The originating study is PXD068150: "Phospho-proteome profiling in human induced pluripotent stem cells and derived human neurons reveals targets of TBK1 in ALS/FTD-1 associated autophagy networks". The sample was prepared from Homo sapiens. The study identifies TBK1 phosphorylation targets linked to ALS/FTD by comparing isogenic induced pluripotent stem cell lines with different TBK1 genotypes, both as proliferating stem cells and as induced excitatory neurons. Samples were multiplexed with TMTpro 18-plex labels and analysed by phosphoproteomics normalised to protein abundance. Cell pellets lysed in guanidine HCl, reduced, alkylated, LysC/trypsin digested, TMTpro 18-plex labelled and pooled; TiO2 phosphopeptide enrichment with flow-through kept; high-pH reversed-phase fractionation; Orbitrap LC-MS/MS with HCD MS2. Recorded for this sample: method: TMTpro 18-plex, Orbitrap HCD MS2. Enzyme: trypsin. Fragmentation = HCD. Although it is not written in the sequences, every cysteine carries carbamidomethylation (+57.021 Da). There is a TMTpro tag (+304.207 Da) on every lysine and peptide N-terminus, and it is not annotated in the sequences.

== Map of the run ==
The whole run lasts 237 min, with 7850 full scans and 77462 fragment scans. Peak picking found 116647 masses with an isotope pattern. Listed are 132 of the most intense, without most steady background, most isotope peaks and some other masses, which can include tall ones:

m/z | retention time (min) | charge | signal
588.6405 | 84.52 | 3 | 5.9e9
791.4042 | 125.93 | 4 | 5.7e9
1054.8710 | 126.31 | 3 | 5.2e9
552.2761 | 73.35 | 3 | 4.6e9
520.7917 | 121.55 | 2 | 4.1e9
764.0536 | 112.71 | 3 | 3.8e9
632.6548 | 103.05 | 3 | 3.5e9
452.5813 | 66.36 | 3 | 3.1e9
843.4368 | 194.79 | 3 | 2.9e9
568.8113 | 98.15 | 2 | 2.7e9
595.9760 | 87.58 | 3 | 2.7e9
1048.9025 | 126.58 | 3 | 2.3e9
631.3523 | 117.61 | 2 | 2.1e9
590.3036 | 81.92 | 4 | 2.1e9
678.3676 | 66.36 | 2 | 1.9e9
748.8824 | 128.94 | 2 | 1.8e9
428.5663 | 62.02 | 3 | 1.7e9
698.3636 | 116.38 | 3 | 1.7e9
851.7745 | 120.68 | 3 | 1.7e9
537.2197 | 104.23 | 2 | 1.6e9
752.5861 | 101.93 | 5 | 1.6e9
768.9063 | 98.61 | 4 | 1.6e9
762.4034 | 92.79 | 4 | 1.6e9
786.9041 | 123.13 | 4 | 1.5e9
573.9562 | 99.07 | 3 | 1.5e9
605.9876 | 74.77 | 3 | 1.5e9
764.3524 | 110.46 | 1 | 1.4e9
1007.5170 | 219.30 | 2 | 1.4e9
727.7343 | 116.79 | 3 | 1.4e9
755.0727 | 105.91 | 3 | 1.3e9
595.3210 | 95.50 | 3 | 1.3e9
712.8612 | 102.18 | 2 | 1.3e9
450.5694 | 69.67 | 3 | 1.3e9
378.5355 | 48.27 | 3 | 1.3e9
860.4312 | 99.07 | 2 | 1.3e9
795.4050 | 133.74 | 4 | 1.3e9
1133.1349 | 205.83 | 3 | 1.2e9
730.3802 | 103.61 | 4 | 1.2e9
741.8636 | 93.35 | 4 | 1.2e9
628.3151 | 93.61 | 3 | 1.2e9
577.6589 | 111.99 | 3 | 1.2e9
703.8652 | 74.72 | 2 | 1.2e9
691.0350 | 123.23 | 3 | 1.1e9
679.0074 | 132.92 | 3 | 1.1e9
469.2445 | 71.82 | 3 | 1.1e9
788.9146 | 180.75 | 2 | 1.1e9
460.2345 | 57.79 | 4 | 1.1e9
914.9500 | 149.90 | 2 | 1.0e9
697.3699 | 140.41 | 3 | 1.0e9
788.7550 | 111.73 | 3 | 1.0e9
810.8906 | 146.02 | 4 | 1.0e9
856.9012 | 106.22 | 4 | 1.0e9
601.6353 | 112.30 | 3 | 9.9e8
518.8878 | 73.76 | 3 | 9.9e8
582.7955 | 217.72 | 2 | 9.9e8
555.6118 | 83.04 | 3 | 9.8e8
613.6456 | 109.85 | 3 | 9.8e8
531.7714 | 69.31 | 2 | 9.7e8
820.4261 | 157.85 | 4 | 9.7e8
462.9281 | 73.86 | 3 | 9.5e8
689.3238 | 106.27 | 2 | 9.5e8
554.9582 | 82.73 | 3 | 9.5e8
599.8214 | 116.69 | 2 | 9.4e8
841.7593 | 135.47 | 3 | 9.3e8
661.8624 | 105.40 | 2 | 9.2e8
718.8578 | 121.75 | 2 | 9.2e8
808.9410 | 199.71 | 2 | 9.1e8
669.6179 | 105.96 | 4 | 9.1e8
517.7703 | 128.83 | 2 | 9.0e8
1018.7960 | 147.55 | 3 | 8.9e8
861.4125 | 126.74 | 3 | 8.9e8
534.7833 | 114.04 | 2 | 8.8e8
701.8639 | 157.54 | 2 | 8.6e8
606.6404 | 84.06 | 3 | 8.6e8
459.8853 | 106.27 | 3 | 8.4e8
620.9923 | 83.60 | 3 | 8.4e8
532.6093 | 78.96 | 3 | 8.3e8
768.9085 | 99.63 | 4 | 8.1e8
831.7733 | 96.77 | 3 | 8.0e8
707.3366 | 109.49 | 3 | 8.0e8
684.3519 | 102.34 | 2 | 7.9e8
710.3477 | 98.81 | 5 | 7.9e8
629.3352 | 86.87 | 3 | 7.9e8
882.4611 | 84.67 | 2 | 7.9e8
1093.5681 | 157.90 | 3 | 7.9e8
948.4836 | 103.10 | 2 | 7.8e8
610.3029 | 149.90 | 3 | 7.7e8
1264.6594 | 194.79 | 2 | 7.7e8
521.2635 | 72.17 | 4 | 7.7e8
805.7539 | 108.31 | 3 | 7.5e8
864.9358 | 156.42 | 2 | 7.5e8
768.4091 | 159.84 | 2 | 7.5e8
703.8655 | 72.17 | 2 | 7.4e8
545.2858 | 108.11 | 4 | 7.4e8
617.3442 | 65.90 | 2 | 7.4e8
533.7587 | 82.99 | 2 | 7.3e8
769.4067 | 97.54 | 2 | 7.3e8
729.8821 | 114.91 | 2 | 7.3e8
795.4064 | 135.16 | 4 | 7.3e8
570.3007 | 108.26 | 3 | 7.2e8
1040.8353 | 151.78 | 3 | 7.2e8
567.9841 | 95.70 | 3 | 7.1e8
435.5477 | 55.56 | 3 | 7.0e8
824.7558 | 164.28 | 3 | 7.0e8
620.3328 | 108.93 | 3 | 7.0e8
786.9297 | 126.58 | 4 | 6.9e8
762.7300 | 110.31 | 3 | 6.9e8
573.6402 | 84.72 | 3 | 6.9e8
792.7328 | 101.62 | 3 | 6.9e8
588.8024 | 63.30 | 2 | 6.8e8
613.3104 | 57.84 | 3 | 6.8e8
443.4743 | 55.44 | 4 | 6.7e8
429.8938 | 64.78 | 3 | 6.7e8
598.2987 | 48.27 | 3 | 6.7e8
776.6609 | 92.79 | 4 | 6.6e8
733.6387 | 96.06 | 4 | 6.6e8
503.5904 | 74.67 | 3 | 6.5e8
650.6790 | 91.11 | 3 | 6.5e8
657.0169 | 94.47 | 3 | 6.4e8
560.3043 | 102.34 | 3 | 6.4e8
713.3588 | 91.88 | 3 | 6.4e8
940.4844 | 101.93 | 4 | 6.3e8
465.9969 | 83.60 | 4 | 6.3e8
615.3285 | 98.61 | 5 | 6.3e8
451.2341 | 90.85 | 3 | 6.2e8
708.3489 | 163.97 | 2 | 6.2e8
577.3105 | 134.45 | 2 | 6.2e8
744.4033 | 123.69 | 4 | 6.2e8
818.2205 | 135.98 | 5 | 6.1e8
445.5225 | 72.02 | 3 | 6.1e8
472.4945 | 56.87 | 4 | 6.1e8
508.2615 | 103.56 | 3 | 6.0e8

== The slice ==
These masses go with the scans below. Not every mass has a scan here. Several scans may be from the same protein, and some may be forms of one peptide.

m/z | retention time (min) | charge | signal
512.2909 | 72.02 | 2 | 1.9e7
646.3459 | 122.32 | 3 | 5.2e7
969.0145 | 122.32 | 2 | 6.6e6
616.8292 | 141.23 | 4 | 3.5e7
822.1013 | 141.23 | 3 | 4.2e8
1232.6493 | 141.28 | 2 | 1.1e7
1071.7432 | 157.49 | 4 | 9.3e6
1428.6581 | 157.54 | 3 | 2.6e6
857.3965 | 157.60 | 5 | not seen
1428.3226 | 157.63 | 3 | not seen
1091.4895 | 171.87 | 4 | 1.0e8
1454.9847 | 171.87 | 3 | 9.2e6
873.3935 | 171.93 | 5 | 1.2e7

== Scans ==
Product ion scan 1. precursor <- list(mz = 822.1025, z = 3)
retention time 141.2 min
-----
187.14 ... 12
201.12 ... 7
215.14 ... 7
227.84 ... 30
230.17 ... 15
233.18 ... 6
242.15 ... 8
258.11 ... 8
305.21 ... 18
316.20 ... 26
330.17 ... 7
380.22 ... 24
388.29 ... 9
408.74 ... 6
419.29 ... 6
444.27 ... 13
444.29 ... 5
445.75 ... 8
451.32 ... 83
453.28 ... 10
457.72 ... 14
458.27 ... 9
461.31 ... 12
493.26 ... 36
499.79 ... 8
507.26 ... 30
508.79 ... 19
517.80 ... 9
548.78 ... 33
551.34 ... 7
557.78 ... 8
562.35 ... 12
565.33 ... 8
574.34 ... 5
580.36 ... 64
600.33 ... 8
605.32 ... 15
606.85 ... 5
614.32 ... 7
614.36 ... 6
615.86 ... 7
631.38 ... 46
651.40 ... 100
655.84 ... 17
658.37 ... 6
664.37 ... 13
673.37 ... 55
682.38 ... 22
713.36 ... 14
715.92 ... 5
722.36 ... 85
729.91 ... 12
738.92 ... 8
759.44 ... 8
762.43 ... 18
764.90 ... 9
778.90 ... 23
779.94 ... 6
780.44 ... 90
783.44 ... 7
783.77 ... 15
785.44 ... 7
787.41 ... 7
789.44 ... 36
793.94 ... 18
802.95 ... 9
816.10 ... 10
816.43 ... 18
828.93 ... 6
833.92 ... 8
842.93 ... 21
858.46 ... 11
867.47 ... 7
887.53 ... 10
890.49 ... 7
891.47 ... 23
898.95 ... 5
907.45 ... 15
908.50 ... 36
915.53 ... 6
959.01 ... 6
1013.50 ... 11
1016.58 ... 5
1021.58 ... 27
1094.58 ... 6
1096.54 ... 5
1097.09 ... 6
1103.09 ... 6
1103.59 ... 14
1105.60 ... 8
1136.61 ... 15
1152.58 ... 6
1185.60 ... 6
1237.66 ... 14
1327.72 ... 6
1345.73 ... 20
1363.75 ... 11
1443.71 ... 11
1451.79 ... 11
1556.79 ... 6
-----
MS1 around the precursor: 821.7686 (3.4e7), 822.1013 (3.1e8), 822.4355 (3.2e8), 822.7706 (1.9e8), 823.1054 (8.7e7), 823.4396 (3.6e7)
Sequences that fit:
1) RST[+79.9663]QGVTLTDLQEAEK	65%
2) RS[+79.9663]TQGVTLTDLQEAEK	35%
Protein: Protein phosphatase 1 regulatory subunit 12A (PPP1R12A, O14974)
Ions assigned under the best match: 187.14 is internal-TL-28 | 201.12 is internal-VT | 215.14 is internal-TL | 242.15 is internal-LQ | 258.11 is internal-QE | 305.21 is cleaved tag | 316.20 is b3-98^2+ | 330.17 is internal-LTD | 380.22 is b4-98^2+ | 408.74 is b5-98^2+ | 445.75 is y5-18^2+ | 451.32 is y1 | 457.72 is b5^2+ | 458.27 is b6-98^2+ | 461.31 is b1 | 507.26 is b6^2+ | 508.79 is b7-98^2+ | 548.78 is b7-18^2+ | 557.78 is b7^2+ | 562.35 is y2-18 | 565.33 is b8-98^2+ | 580.36 is y2 | 605.32 is b8-18^2+ | 614.32 is b8^2+ | 615.86 is b9-98^2+ | 631.38 is b3-98 | 651.40 is y3 | 655.84 is b9-18^2+ | 673.37 is b10-98^2+ | 713.36 is b10-18^2+ | 722.36 is b10^2+ | 729.91 is b11-98^2+ | 759.44 is b4-98 | 762.43 is y4-18 | 778.90 is b11^2+ | 780.44 is y4 | 789.44 is p-98^3+ | 793.94 is b12-98^2+ | 816.10 is p-18^3+ | 816.43 is p-17^3+ | 833.92 is b12-18^2+ | 842.93 is b12^2+ | 858.46 is b13-98^2+ | 890.49 is y5-18 | 891.47 is y5-17 | 898.95 is b13-17^2+ | 907.45 is b13^2+ | 908.50 is y5 | 915.53 is b6-98 | 1013.50 is b6 | 1016.58 is b7-98 | 1021.58 is y6 | 1096.54 is b7-18 | 1136.61 is y7 | 1237.66 is y8 | 1345.73 is b10-98 | 1443.71 is b10 | 1451.79 is y10 | 1556.79 is b11

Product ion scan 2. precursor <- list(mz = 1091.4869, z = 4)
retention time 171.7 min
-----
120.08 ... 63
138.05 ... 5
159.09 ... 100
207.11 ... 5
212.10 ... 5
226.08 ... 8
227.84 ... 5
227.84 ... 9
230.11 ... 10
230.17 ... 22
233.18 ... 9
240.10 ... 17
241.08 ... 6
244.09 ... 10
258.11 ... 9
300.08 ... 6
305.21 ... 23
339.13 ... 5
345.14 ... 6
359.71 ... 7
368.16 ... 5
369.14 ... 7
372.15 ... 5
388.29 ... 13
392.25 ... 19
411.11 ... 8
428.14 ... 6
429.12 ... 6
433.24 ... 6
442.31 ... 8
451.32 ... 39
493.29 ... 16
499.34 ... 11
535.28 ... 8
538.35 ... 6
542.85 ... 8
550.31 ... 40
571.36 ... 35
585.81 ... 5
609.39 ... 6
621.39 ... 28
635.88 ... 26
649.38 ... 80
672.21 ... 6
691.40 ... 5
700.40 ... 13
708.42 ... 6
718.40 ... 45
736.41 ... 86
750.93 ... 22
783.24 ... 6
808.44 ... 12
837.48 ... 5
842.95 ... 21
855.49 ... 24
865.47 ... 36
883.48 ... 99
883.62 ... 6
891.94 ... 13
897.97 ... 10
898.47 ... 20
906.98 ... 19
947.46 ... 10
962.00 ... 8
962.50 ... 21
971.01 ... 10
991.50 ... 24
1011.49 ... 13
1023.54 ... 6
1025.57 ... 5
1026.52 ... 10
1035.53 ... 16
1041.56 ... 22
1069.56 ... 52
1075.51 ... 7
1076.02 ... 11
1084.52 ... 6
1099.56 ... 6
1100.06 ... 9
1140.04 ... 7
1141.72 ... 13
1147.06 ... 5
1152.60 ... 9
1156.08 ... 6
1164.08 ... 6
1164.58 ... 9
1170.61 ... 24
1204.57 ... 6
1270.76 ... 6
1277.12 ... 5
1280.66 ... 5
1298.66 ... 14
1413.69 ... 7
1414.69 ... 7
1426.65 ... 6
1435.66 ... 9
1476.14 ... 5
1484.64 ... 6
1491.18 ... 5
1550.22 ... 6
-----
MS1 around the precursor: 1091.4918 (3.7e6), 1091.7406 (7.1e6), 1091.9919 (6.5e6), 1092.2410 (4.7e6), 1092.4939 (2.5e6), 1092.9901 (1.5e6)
Sequences that fit:
1) STGVSFWTQDS[+79.9663]DENEQEQQS[+79.9663]DTEEGSNKK	99%
Protein: Protein phosphatase 1 regulatory subunit 12A (PPP1R12A, O14974)
Ions assigned: 120.08 is immonium F | 159.09 is immonium W | 212.10 is internal-TQ-18 | 230.11 is internal-TQ | 240.10 is internal-EQ-18 | 244.09 is internal-QD | 258.11 is internal-EQ | 305.21 is cleaved tag | 345.14 is internal-TQD | 372.15 is internal-NEQ | 392.25 is b1 | 442.31 is y2^2+ | 451.32 is y1 | 493.29 is b2 | 499.34 is y3^2+ | 542.85 is y4^2+ | 550.31 is b3 | 571.36 is y5^2+ | 621.39 is a4 | 635.88 is y6^2+ | 649.38 is b4 | 691.40 is y7-18^2+ | 700.40 is y7^2+ | 708.42 is a5 | 718.40 is b5-18 | 736.41 is b5 | 750.93 is y8^2+ | 808.44 is y9^2+ | 842.95 is y10-98^2+ | 855.49 is a6 | 865.47 is b6-18 | 883.48 is b6 | 883.62 is y2 | 891.94 is y10^2+ | 906.98 is y11-98^2+ | 947.46 is y11-17^2+ | 971.01 is y12-98^2+ | 1011.49 is y12-17^2+ | 1035.53 is y13-98^2+ | 1041.56 is a7 | 1069.56 is b7 | 1075.51 is y13-18^2+ | 1076.02 is y13-18^2+ iso1 | 1084.52 is y13^2+ | 1099.56 is y14-98^2+ | 1100.06 is y14-98^2+ iso1 | 1140.04 is y14-17^2+ | 1141.72 is y5 | 1152.60 is b8-18 | 1164.08 is y15-98^2+ | 1164.58 is y15-98^2+ iso1 | 1170.61 is b8 | 1204.57 is y15-17^2+ | 1270.76 is y6 | 1280.66 is b9-18 | 1298.66 is b9 | 1413.69 is b10 | 1414.69 is b10 iso1

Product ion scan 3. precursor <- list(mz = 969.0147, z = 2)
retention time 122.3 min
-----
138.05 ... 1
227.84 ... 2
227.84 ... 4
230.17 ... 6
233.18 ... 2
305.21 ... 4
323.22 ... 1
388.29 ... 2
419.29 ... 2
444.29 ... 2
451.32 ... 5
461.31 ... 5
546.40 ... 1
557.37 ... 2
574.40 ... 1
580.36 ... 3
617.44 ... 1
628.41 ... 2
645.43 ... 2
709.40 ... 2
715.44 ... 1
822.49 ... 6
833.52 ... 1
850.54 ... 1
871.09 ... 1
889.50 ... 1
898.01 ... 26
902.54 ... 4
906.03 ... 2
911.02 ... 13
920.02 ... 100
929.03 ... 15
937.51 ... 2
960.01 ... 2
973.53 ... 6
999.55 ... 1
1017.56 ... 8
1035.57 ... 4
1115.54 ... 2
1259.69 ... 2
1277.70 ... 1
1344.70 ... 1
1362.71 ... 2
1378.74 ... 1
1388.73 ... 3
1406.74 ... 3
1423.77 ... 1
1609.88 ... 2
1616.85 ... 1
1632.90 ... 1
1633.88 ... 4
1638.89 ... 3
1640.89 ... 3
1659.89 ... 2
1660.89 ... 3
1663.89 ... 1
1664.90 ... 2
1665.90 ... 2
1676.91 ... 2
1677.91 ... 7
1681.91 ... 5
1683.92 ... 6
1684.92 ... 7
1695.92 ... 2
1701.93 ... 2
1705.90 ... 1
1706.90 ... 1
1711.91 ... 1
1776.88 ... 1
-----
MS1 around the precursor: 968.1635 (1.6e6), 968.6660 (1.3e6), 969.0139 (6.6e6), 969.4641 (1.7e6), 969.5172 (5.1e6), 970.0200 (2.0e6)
Sequences that fit:
1) RLASTS[+79.9663]DIEEK	95%
Protein: Protein phosphatase 1 regulatory subunit 12A (PPP1R12A, O14974)
Ions assigned: 305.21 is cleaved tag | 451.32 is y1 | 461.31 is b1 | 546.40 is a2 | 557.37 is b2-17 | 574.40 is b2 | 580.36 is y2 | 617.44 is a3 | 628.41 is b3-17 | 645.43 is b3 | 709.40 is y3 | 715.44 is b4-17 | 822.49 is y4 | 833.52 is b5 | 902.54 is b6-98 | 920.02 is p-98^2+ | 937.51 is y5 | 960.01 is p-18^2+ | 1017.56 is b7-98 | 1115.54 is b7 | 1259.69 is b9-98 | 1378.74 is y10-98 | 1388.73 is b10-98

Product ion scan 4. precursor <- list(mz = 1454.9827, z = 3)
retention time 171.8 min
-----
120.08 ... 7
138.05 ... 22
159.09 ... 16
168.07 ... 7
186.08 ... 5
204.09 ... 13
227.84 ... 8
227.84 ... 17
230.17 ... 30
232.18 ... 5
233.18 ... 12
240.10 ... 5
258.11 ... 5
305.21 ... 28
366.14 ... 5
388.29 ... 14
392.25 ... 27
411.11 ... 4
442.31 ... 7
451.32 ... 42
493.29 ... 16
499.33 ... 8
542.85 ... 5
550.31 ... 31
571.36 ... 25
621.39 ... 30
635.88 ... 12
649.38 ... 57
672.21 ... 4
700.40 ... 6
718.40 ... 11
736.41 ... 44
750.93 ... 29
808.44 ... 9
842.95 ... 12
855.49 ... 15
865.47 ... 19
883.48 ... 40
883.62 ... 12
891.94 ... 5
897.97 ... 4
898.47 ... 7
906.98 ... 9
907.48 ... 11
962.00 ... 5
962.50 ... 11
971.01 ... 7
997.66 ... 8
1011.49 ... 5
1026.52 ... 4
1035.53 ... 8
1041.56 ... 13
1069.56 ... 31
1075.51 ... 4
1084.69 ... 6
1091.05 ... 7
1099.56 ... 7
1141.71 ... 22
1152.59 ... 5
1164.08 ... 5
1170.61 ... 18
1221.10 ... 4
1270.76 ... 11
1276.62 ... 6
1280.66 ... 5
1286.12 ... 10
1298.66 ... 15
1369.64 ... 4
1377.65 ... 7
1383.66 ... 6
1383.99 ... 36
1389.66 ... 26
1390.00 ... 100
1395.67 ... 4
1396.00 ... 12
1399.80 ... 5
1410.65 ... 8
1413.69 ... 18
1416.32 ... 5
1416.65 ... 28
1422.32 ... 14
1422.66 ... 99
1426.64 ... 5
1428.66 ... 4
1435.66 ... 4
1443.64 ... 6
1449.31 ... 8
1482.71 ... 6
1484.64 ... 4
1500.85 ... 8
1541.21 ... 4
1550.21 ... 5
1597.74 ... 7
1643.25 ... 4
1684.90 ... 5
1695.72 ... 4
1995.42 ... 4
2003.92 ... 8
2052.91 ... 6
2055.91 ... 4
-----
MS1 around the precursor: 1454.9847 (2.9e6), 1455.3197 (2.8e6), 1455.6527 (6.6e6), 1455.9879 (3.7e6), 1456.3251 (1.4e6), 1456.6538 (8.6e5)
The same neutral mass as scan 2, in a different charge state and at about the same time. The peaks in common include scan 2's y5, y5^2+, y6, y6^2+, y7^2+, y8^2+, y9^2+ and y10^2+.
Sequences that fit:
1) STGVSFWTQDS[+79.9663]DENEQEQQS[+79.9663]DTEEGSNKK	99%
Protein: Protein phosphatase 1 regulatory subunit 12A (PPP1R12A, O14974)
Ions assigned: 120.08 is immonium F | 159.09 is immonium W | 240.10 is internal-EQ-18 | 258.11 is internal-EQ | 305.21 is cleaved tag | 392.25 is b1 | 442.31 is y2^2+ | 451.32 is y1 | 493.29 is b2 | 499.33 is y3^2+ | 542.85 is y4^2+ | 550.31 is b3 | 571.36 is y5^2+ | 621.39 is a4 | 635.88 is y6^2+ | 649.38 is b4 | 700.40 is y7^2+ | 718.40 is b5-18 | 736.41 is b5 | 750.93 is y8^2+ | 808.44 is y9^2+ | 842.95 is y10-98^2+ | 855.49 is a6 | 865.47 is b6-18 | 883.48 is b6 | 883.62 is y2 | 891.94 is y10^2+ | 906.98 is y11-98^2+ | 907.48 is y11-98^2+ iso1 | 971.01 is y12-98^2+ | 997.66 is y3 | 1011.49 is y12-17^2+ | 1035.53 is y13-98^2+ | 1041.56 is a7 | 1069.56 is b7 | 1075.51 is y13-18^2+ | 1084.69 is y4 | 1099.56 is y14-98^2+ | 1141.71 is y5 | 1152.59 is b8-18 | 1164.08 is y15-98^2+ | 1170.61 is b8 | 1221.10 is y16-98^2+ | 1270.76 is y6 | 1280.66 is b9-18 | 1298.66 is b9 | 1399.80 is y7 | 1413.69 is b10 | 1422.32 is p-98^3+ | 1426.64 is y19-98^2+ | 1449.31 is p-17^3+ | 1482.71 is b11-98 | 1500.85 is y8 | 1597.74 is b12-98 | 1684.90 is y10-98 | 1695.72 is b12

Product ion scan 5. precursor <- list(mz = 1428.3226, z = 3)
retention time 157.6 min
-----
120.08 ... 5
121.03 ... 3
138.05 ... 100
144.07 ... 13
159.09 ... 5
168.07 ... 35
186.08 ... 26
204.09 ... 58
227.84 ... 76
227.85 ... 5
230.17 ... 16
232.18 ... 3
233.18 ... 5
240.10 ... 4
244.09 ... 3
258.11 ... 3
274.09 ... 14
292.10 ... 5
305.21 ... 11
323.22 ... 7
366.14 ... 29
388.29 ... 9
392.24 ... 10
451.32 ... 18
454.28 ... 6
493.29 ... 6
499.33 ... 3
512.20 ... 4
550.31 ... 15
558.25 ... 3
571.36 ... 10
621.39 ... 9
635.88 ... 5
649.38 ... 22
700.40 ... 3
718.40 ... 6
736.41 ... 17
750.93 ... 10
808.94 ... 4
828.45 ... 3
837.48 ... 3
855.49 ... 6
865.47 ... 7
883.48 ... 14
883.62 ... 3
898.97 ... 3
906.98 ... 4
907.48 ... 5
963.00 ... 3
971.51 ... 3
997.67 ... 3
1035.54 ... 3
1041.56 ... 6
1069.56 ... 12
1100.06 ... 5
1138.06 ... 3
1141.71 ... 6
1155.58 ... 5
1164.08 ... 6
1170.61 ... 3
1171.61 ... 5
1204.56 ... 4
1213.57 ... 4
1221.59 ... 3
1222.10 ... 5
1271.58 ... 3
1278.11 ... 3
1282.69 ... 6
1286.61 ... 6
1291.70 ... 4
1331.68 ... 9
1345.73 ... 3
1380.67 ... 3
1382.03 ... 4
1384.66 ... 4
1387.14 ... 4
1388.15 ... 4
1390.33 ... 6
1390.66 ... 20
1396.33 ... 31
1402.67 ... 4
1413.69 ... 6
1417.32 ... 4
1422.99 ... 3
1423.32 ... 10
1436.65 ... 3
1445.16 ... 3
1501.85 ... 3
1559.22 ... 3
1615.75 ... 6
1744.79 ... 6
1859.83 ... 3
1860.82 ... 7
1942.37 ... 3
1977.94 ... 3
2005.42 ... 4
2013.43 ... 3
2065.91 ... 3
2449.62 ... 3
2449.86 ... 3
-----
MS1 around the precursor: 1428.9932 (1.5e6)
Compared with scan 2, this peptide measures about 79.97 Da lighter. Shared peaks include that scan's y1, y2, y3^2+, y5, y5^2+, y6^2+, y7^2+ and y8^2+.
Sequences that fit:
1) STGVSFWTQDSDENEQEQQS[+79.9663]DTEEGSNKK	95%
2) STGVSFWTQDSDENEQEQQSDT[+79.9663]EEGSNKK	5%
Protein: Protein phosphatase 1 regulatory subunit 12A (PPP1R12A, O14974)
Ions assigned under the best match: 120.08 is immonium F | 159.09 is immonium W | 305.21 is cleaved tag | 392.24 is b1 | 451.32 is y1 | 493.29 is b2 | 499.33 is y3^2+ | 550.31 is b3 | 571.36 is y5^2+ | 621.39 is a4 | 635.88 is y6^2+ | 649.38 is b4 | 700.40 is y7^2+ | 718.40 is b5-18 | 736.41 is b5 | 750.93 is y8^2+ | 855.49 is a6 | 865.47 is b6-18 | 883.48 is b6 | 883.62 is y2 | 906.98 is y11-98^2+ | 907.48 is y11-98^2+ iso1 | 997.67 is y3 | 1035.54 is y13-98^2+ | 1041.56 is a7 | 1069.56 is b7 | 1141.71 is y5 | 1164.08 is y15-98^2+ | 1170.61 is b8 | 1204.56 is y15-17^2+ | 1413.69 is b10 | 1615.75 is b12 | 1744.79 is b13

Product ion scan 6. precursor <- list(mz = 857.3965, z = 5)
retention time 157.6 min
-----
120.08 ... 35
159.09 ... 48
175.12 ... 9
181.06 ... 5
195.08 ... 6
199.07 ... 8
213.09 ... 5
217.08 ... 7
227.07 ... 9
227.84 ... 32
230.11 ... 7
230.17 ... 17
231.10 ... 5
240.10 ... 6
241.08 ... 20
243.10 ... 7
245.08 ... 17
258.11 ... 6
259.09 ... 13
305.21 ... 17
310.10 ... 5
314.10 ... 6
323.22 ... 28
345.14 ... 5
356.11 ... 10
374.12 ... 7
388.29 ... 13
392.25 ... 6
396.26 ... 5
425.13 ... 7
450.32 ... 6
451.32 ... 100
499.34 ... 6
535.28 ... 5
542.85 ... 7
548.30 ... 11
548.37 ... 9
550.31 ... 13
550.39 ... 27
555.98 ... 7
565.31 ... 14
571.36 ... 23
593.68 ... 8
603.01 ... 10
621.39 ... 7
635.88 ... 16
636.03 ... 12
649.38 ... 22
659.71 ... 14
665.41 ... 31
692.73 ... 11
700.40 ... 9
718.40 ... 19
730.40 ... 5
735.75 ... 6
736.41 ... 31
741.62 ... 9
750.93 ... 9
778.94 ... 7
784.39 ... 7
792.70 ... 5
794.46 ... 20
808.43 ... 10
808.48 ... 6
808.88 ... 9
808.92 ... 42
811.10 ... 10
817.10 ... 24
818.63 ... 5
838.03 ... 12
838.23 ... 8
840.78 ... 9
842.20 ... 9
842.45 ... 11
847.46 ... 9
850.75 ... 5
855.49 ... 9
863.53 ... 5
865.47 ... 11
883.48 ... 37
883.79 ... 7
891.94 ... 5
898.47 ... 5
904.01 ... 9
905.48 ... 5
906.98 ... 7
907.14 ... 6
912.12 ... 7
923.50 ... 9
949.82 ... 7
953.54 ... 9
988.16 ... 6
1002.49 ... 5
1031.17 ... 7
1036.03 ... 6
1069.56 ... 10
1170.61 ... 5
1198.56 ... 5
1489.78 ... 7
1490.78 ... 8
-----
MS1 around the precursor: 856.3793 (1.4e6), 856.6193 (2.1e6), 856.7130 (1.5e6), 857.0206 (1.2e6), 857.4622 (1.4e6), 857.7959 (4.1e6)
The same neutral mass as scan 5, at another charge and at about the same time. Recurring here: scan 5's b7, b8, y1, y3^2+, y5^2+, y6^2+, y7^2+ and y8^2+.
Sequences that fit:
1) STGVSFWTQDSDENEQEQQS[+79.9663]DTEEGSNKK	90%
2) STGVSFWTQDS[+79.9663]DENEQEQQSDTEEGSNKK	5%
Protein: Protein phosphatase 1 regulatory subunit 12A (PPP1R12A, O14974)
Ions assigned under the best match: 120.08 is immonium F | 159.09 is immonium W | 305.21 is cleaved tag | 345.14 is internal-TQD | 392.25 is b1 | 451.32 is y1 | 499.34 is y3^2+ | 542.85 is y4^2+ | 550.31 is b3 | 571.36 is y5^2+ | 621.39 is a4 | 635.88 is y6^2+ | 649.38 is b4 | 700.40 is y7^2+ | 718.40 is b5-18 | 736.41 is b5 | 750.93 is y8^2+ | 855.49 is a6 | 865.47 is b6-18 | 883.48 is b6 | 891.94 is y10^2+ | 906.98 is y11-98^2+ | 1069.56 is b7 | 1170.61 is b8

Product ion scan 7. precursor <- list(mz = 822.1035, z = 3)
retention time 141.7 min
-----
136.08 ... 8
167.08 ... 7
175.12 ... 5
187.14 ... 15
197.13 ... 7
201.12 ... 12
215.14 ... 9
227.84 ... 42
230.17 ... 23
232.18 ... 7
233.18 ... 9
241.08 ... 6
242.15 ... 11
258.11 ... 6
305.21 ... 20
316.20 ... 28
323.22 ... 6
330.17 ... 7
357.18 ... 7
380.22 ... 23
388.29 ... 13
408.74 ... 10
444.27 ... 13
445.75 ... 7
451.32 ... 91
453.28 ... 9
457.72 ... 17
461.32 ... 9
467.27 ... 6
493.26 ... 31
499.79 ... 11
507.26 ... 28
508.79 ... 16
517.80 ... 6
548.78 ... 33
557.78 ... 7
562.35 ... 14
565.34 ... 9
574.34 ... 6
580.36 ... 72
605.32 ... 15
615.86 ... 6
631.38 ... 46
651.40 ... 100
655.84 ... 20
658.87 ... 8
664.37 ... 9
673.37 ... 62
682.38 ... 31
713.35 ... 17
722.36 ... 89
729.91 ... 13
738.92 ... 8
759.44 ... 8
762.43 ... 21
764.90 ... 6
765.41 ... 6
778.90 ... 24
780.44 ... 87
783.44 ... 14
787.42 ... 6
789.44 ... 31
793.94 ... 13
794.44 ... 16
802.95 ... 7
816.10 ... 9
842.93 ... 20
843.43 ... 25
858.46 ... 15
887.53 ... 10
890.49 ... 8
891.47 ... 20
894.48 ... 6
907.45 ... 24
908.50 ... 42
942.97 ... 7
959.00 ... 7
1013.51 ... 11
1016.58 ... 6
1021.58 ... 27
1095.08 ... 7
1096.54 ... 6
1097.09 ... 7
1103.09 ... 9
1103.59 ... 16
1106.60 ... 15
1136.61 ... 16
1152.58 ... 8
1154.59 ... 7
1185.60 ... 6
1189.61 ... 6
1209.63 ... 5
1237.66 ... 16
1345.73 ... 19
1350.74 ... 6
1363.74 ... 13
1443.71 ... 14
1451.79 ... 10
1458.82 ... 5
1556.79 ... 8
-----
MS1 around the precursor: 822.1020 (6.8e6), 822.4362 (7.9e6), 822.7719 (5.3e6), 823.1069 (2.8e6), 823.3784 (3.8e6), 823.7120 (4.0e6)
Sequences that fit:
1) RST[+79.9663]QGVTLTDLQEAEK	65%
2) RS[+79.9663]TQGVTLTDLQEAEK	35%
Protein: Protein phosphatase 1 regulatory subunit 12A (PPP1R12A, O14974)
Ions assigned under the best match: 187.14 is internal-TL-28 | 197.13 is internal-TL-18 | 201.12 is internal-VT | 215.14 is internal-TL | 242.15 is internal-LQ | 258.11 is internal-QE | 305.21 is cleaved tag | 316.20 is b3-98^2+ | 330.17 is internal-LTD | 357.18 is internal-DLQ | 380.22 is b4-98^2+ | 408.74 is b5-98^2+ | 445.75 is y5-18^2+ | 451.32 is y1 | 457.72 is b5^2+ | 461.32 is b1 | 507.26 is b6^2+ | 508.79 is b7-98^2+ | 548.78 is b7-18^2+ | 557.78 is b7^2+ | 562.35 is y2-18 | 565.34 is b8-98^2+ | 580.36 is y2 | 605.32 is b8-18^2+ | 615.86 is b9-98^2+ | 631.38 is b3-98 | 651.40 is y3 | 655.84 is b9-18^2+ | 673.37 is b10-98^2+ | 713.35 is b10-18^2+ | 722.36 is b10^2+ | 729.91 is b11-98^2+ | 759.44 is b4-98 | 762.43 is y4-18 | 778.90 is b11^2+ | 780.44 is y4 | 789.44 is p-98^3+ | 793.94 is b12-98^2+ | 794.44 is b12-98^2+ iso1 | 816.10 is p-18^3+ | 842.93 is b12^2+ | 843.43 is b12^2+ iso1 | 858.46 is b13-98^2+ | 890.49 is y5-18 | 891.47 is y5-17 | 907.45 is b13^2+ | 908.50 is y5 | 942.97 is b14^2+ | 1013.51 is b6 | 1016.58 is b7-98 | 1021.58 is y6 | 1096.54 is b7-18 | 1136.61 is y7 | 1209.63 is b8-18 | 1237.66 is y8 | 1345.73 is b10-98 | 1350.74 is y9 | 1443.71 is b10 | 1451.79 is y10 | 1458.82 is b11-98 | 1556.79 is b11

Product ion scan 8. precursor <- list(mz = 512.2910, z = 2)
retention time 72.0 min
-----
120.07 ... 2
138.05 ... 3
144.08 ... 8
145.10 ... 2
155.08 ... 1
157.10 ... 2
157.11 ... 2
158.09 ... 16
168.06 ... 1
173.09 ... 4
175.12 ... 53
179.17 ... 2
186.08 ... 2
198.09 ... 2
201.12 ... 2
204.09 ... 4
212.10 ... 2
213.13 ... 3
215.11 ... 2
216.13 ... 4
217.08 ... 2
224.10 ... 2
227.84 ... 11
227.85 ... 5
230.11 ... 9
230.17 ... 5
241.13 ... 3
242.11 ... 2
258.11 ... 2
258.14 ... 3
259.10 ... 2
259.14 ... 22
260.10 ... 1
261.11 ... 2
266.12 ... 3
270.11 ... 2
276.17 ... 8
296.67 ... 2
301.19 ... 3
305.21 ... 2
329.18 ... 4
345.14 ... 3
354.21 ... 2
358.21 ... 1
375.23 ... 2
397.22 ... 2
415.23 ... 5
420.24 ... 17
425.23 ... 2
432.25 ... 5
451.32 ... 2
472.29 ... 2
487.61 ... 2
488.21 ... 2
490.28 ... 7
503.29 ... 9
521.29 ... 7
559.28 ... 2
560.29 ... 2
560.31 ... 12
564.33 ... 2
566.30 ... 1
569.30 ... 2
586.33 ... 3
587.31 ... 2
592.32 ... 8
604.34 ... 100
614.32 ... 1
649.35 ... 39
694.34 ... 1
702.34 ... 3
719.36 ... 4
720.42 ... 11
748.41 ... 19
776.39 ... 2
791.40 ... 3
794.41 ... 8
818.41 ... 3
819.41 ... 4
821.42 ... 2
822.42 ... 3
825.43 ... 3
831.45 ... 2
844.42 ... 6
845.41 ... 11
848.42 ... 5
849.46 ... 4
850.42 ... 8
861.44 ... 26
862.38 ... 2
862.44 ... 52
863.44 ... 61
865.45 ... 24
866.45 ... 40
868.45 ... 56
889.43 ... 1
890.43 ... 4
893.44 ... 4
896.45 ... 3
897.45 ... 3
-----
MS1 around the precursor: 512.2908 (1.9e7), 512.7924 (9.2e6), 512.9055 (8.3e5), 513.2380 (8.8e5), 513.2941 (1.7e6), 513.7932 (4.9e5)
Sequences that fit:
1) DTAGVTR	99%
Protein: Protein phosphatase 1 regulatory subunit 12A (PPP1R12A, O14974)
Ions assigned: 157.11 is y1-18 | 158.09 is y1-17 | 175.12 is y1 | 212.10 is internal-TAG-18 | 230.11 is internal-TAG | 258.14 is internal-GVT | 259.14 is y2-17 | 276.17 is y2 | 305.21 is cleaved tag | 329.18 is internal-TAGV | 358.21 is y3-17 | 375.23 is y3 | 415.23 is y4-17 | 420.24 is b1 | 432.25 is y4 | 503.29 is y5 | 521.29 is b2 | 564.33 is a3 | 586.33 is y6-18 | 587.31 is y6-17 | 592.32 is b3 | 604.34 is y6 | 649.35 is b4 | 720.42 is a5 | 748.41 is b5 | 831.45 is b6-18 | 849.46 is b6

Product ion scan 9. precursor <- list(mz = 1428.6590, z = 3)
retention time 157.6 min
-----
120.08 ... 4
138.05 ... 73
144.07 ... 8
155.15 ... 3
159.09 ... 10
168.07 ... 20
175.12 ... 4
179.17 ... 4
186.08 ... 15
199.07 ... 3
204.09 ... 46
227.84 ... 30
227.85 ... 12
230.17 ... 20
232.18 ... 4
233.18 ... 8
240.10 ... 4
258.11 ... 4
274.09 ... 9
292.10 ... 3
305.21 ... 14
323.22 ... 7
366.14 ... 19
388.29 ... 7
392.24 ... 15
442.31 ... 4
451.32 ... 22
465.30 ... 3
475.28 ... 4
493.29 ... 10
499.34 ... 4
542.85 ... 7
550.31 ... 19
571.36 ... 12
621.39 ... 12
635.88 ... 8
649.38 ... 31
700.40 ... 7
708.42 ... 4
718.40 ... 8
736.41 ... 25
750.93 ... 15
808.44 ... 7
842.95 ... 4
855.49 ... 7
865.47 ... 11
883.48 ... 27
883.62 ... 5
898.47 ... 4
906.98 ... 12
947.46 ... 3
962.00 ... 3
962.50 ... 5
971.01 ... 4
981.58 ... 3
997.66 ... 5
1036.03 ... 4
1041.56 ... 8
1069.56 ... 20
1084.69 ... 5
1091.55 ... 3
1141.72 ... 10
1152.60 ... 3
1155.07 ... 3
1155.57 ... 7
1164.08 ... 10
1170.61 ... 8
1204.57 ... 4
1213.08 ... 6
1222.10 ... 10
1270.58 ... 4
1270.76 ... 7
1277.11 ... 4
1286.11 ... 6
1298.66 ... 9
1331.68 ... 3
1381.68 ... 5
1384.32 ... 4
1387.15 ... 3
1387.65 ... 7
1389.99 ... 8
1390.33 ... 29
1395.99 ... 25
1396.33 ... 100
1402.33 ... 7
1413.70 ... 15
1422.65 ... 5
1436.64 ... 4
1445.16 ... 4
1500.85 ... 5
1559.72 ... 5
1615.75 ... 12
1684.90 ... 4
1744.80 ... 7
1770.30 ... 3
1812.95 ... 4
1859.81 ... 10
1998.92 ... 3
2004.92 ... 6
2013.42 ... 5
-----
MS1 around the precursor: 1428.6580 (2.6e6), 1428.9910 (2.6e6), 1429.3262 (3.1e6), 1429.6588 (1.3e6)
Against scan 6, the neutral mass is about 1.01 Da heavier. Recurring here: scan 6's b8, y1, y3^2+, y4^2+, y5^2+, y6^2+, y7^2+ and y8^2+.
Sequences that fit:
1) STGVSFWTQDSDEN[+0.9840]EQEQQS[+79.9663]DTEEGSNKK	90%
Protein: Protein phosphatase 1 regulatory subunit 12A (PPP1R12A, O14974)
Ions assigned: 120.08 is immonium F | 159.09 is immonium W | 240.10 is internal-EQ-18 | 258.11 is internal-EQ | 305.21 is cleaved tag | 392.24 is b1 | 442.31 is y2^2+ | 451.32 is y1 | 465.30 is a2 | 475.28 is b2-18 | 493.29 is b2 | 499.34 is y3^2+ | 542.85 is y4^2+ | 550.31 is b3 | 571.36 is y5^2+ | 621.39 is a4 | 635.88 is y6^2+ | 649.38 is b4 | 700.40 is y7^2+ | 708.42 is a5 | 718.40 is b5-18 | 736.41 is b5 | 750.93 is y8^2+ | 808.44 is y9^2+ | 842.95 is y10-98^2+ | 855.49 is a6 | 865.47 is b6-18 | 883.48 is b6 | 883.62 is y2 | 906.98 is y11-98^2+ | 947.46 is y11-17^2+ | 971.01 is y12-98^2+ | 997.66 is y3 | 1041.56 is a7 | 1069.56 is b7 | 1084.69 is y4 | 1141.72 is y5 | 1152.60 is b8-18 | 1164.08 is y15-98^2+ | 1170.61 is b8 | 1213.08 is y15^2+ | 1270.58 is y16^2+ | 1270.76 is y6 | 1286.11 is y17-98^2+ | 1298.66 is b9 | 1387.15 is y19-98^2+ | 1387.65 is y19-98^2+ iso1 | 1395.99 is p-98^3+ | 1396.33 is p-98^3+ iso1 | 1413.70 is b10 | 1422.65 is p-18^3+ | 1500.85 is y8 | 1615.75 is b12 | 1684.90 is y10-98 | 1744.80 is b13 | 1812.95 is y11-98 | 1859.81 is b14

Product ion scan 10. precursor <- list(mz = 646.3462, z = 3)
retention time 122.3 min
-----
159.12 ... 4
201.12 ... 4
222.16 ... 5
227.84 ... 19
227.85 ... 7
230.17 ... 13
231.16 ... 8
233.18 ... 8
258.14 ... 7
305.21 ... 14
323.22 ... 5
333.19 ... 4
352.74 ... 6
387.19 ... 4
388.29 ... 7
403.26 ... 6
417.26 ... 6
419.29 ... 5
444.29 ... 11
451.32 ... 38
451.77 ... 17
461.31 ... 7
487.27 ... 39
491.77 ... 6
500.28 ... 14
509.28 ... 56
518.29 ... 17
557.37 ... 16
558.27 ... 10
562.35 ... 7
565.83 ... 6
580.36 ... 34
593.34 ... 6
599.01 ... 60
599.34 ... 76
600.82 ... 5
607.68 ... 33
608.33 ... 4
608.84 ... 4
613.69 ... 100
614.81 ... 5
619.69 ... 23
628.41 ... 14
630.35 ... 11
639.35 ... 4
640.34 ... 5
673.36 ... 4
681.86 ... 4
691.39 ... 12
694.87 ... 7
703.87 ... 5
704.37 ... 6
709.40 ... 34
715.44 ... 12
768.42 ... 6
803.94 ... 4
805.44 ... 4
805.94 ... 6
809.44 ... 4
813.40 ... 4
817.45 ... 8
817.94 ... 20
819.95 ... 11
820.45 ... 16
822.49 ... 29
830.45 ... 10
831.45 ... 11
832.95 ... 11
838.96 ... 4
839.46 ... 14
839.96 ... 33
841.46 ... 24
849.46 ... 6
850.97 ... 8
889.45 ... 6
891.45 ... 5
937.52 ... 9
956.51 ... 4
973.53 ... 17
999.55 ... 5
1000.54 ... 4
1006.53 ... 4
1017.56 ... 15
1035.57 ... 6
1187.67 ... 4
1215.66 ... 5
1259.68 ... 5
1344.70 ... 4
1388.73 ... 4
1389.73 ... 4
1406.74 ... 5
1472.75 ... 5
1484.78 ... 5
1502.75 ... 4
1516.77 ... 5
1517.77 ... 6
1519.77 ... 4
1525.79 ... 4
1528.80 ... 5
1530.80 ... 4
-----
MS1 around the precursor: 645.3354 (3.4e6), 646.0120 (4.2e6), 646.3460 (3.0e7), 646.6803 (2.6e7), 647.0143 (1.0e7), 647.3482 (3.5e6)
The same neutral mass as scan 3, in a different charge state and at about the same time. Recurring here: scan 3's b1, y1, y2, y3, y4 and y5.
Sequences that fit:
1) RLASTS[+79.9663]DIEEK	95%
Protein: Protein phosphatase 1 regulatory subunit 12A (PPP1R12A, O14974)
Ions assigned: 231.16 is b1^2+ | 305.21 is cleaved tag | 323.22 is b3^2+ | 417.26 is b5^2+ | 451.32 is y1 | 451.77 is b6-98^2+ | 461.31 is b1 | 509.28 is b7-98^2+ | 557.37 is b2-17 | 558.27 is b7^2+ | 562.35 is y2-18 | 565.83 is b8-98^2+ | 580.36 is y2 | 613.69 is p-98^3+ | 614.81 is b8^2+ | 628.41 is b3-17 | 630.35 is b9-98^2+ | 640.34 is p-18^3+ | 691.39 is y3-18 | 694.87 is b10-98^2+ | 709.40 is y3 | 715.44 is b4-17 | 822.49 is y4 | 937.52 is y5 | 1006.53 is y6-98 | 1017.56 is b7-98 | 1259.68 is b9-98 | 1388.73 is b10-98 | 1389.73 is b10-98 iso1

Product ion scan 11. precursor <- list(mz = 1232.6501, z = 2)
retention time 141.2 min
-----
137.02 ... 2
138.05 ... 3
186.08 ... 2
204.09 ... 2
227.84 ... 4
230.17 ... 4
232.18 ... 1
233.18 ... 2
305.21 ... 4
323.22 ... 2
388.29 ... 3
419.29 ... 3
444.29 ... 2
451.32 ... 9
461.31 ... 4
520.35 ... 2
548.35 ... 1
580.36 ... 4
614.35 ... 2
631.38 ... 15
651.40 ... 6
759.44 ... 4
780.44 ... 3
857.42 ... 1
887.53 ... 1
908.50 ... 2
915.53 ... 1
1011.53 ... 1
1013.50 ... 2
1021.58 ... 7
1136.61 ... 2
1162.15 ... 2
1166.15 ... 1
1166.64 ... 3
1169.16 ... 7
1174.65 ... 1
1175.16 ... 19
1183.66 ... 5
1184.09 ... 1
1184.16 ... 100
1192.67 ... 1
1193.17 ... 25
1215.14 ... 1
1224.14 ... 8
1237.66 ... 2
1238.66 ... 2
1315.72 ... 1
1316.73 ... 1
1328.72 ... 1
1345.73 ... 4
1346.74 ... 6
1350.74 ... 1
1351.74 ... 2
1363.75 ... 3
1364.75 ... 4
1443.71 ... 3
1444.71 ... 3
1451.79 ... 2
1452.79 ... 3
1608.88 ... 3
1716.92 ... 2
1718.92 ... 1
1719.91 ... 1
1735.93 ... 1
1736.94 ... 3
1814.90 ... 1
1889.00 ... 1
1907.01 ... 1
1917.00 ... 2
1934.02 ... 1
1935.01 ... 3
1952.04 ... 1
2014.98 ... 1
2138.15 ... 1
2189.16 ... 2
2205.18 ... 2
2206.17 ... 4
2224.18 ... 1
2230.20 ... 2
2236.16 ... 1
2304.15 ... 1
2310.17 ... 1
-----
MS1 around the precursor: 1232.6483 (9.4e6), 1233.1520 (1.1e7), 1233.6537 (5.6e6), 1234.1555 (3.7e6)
Sequences that fit:
1) RST[+79.9663]QGVTLTDLQEAEK	85%
2) RS[+79.9663]TQGVTLTDLQEAEK	15%
Protein: Protein phosphatase 1 regulatory subunit 12A (PPP1R12A, O14974)
Ions assigned under the best match: 305.21 is cleaved tag | 451.32 is y1 | 461.31 is b1 | 520.35 is a2 | 548.35 is b2 | 580.36 is y2 | 631.38 is b3-98 | 651.40 is y3 | 759.44 is b4-98 | 780.44 is y4 | 857.42 is b4 | 908.50 is y5 | 915.53 is b6-98 | 1013.50 is b6 | 1021.58 is y6 | 1136.61 is y7 | 1183.66 is p-98^2+ | 1224.14 is p-17^2+ | 1237.66 is y8 | 1238.66 is y8 iso1 | 1345.73 is b10-98 | 1346.74 is b10-98 iso1 | 1350.74 is y9 | 1351.74 is y9 iso1 | 1443.71 is b10 | 1444.71 is b10 iso1 | 1451.79 is y10 | 1452.79 is y10 iso1 | 1718.92 is y13-17 | 1719.91 is y13-17 iso1 | 1735.93 is y13

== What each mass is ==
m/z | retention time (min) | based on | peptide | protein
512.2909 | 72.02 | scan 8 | DTAGVTR | PPP1R12A
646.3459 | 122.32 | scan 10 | RLASTS[+79.9663]DIEEK | PPP1R12A
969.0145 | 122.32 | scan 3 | RLASTS[+79.9663]DIEEK | PPP1R12A
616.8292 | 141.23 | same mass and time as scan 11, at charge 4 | RST[+79.9663]QGVTLTDLQEAEK (site uncertain) | PPP1R12A
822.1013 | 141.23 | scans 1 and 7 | RST[+79.9663]QGVTLTDLQEAEK (site uncertain) | PPP1R12A
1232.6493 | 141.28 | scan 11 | RST[+79.9663]QGVTLTDLQEAEK (site uncertain) | PPP1R12A
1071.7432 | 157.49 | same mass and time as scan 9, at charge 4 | STGVSFWTQDSDEN[+0.9840]EQEQQS[+79.9663]DTEEGSNKK | PPP1R12A
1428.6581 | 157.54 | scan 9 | STGVSFWTQDSDEN[+0.9840]EQEQQS[+79.9663]DTEEGSNKK | PPP1R12A
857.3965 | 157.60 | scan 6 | STGVSFWTQDSDENEQEQQS[+79.9663]DTEEGSNKK (site uncertain) | PPP1R12A
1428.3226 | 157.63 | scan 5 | STGVSFWTQDSDENEQEQQS[+79.9663]DTEEGSNKK (site uncertain) | PPP1R12A
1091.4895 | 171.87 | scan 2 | STGVSFWTQDS[+79.9663]DENEQEQQS[+79.9663]DTEEGSNKK | PPP1R12A
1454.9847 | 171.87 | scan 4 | STGVSFWTQDS[+79.9663]DENEQEQQS[+79.9663]DTEEGSNKK | PPP1R12A
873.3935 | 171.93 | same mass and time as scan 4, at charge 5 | STGVSFWTQDS[+79.9663]DENEQEQQS[+79.9663]DTEEGSNKK | PPP1R12A

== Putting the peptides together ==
- Scans 1, 2, 3, 4, 5, 6, 7, 8, 9, 10 and 11: 4 peptides of Protein phosphatase 1 regulatory subunit 12A (PPP1R12A, O14974). These scans cover residues 463-469, 504-514, 694-709 and 852-880 of its 1030 residues.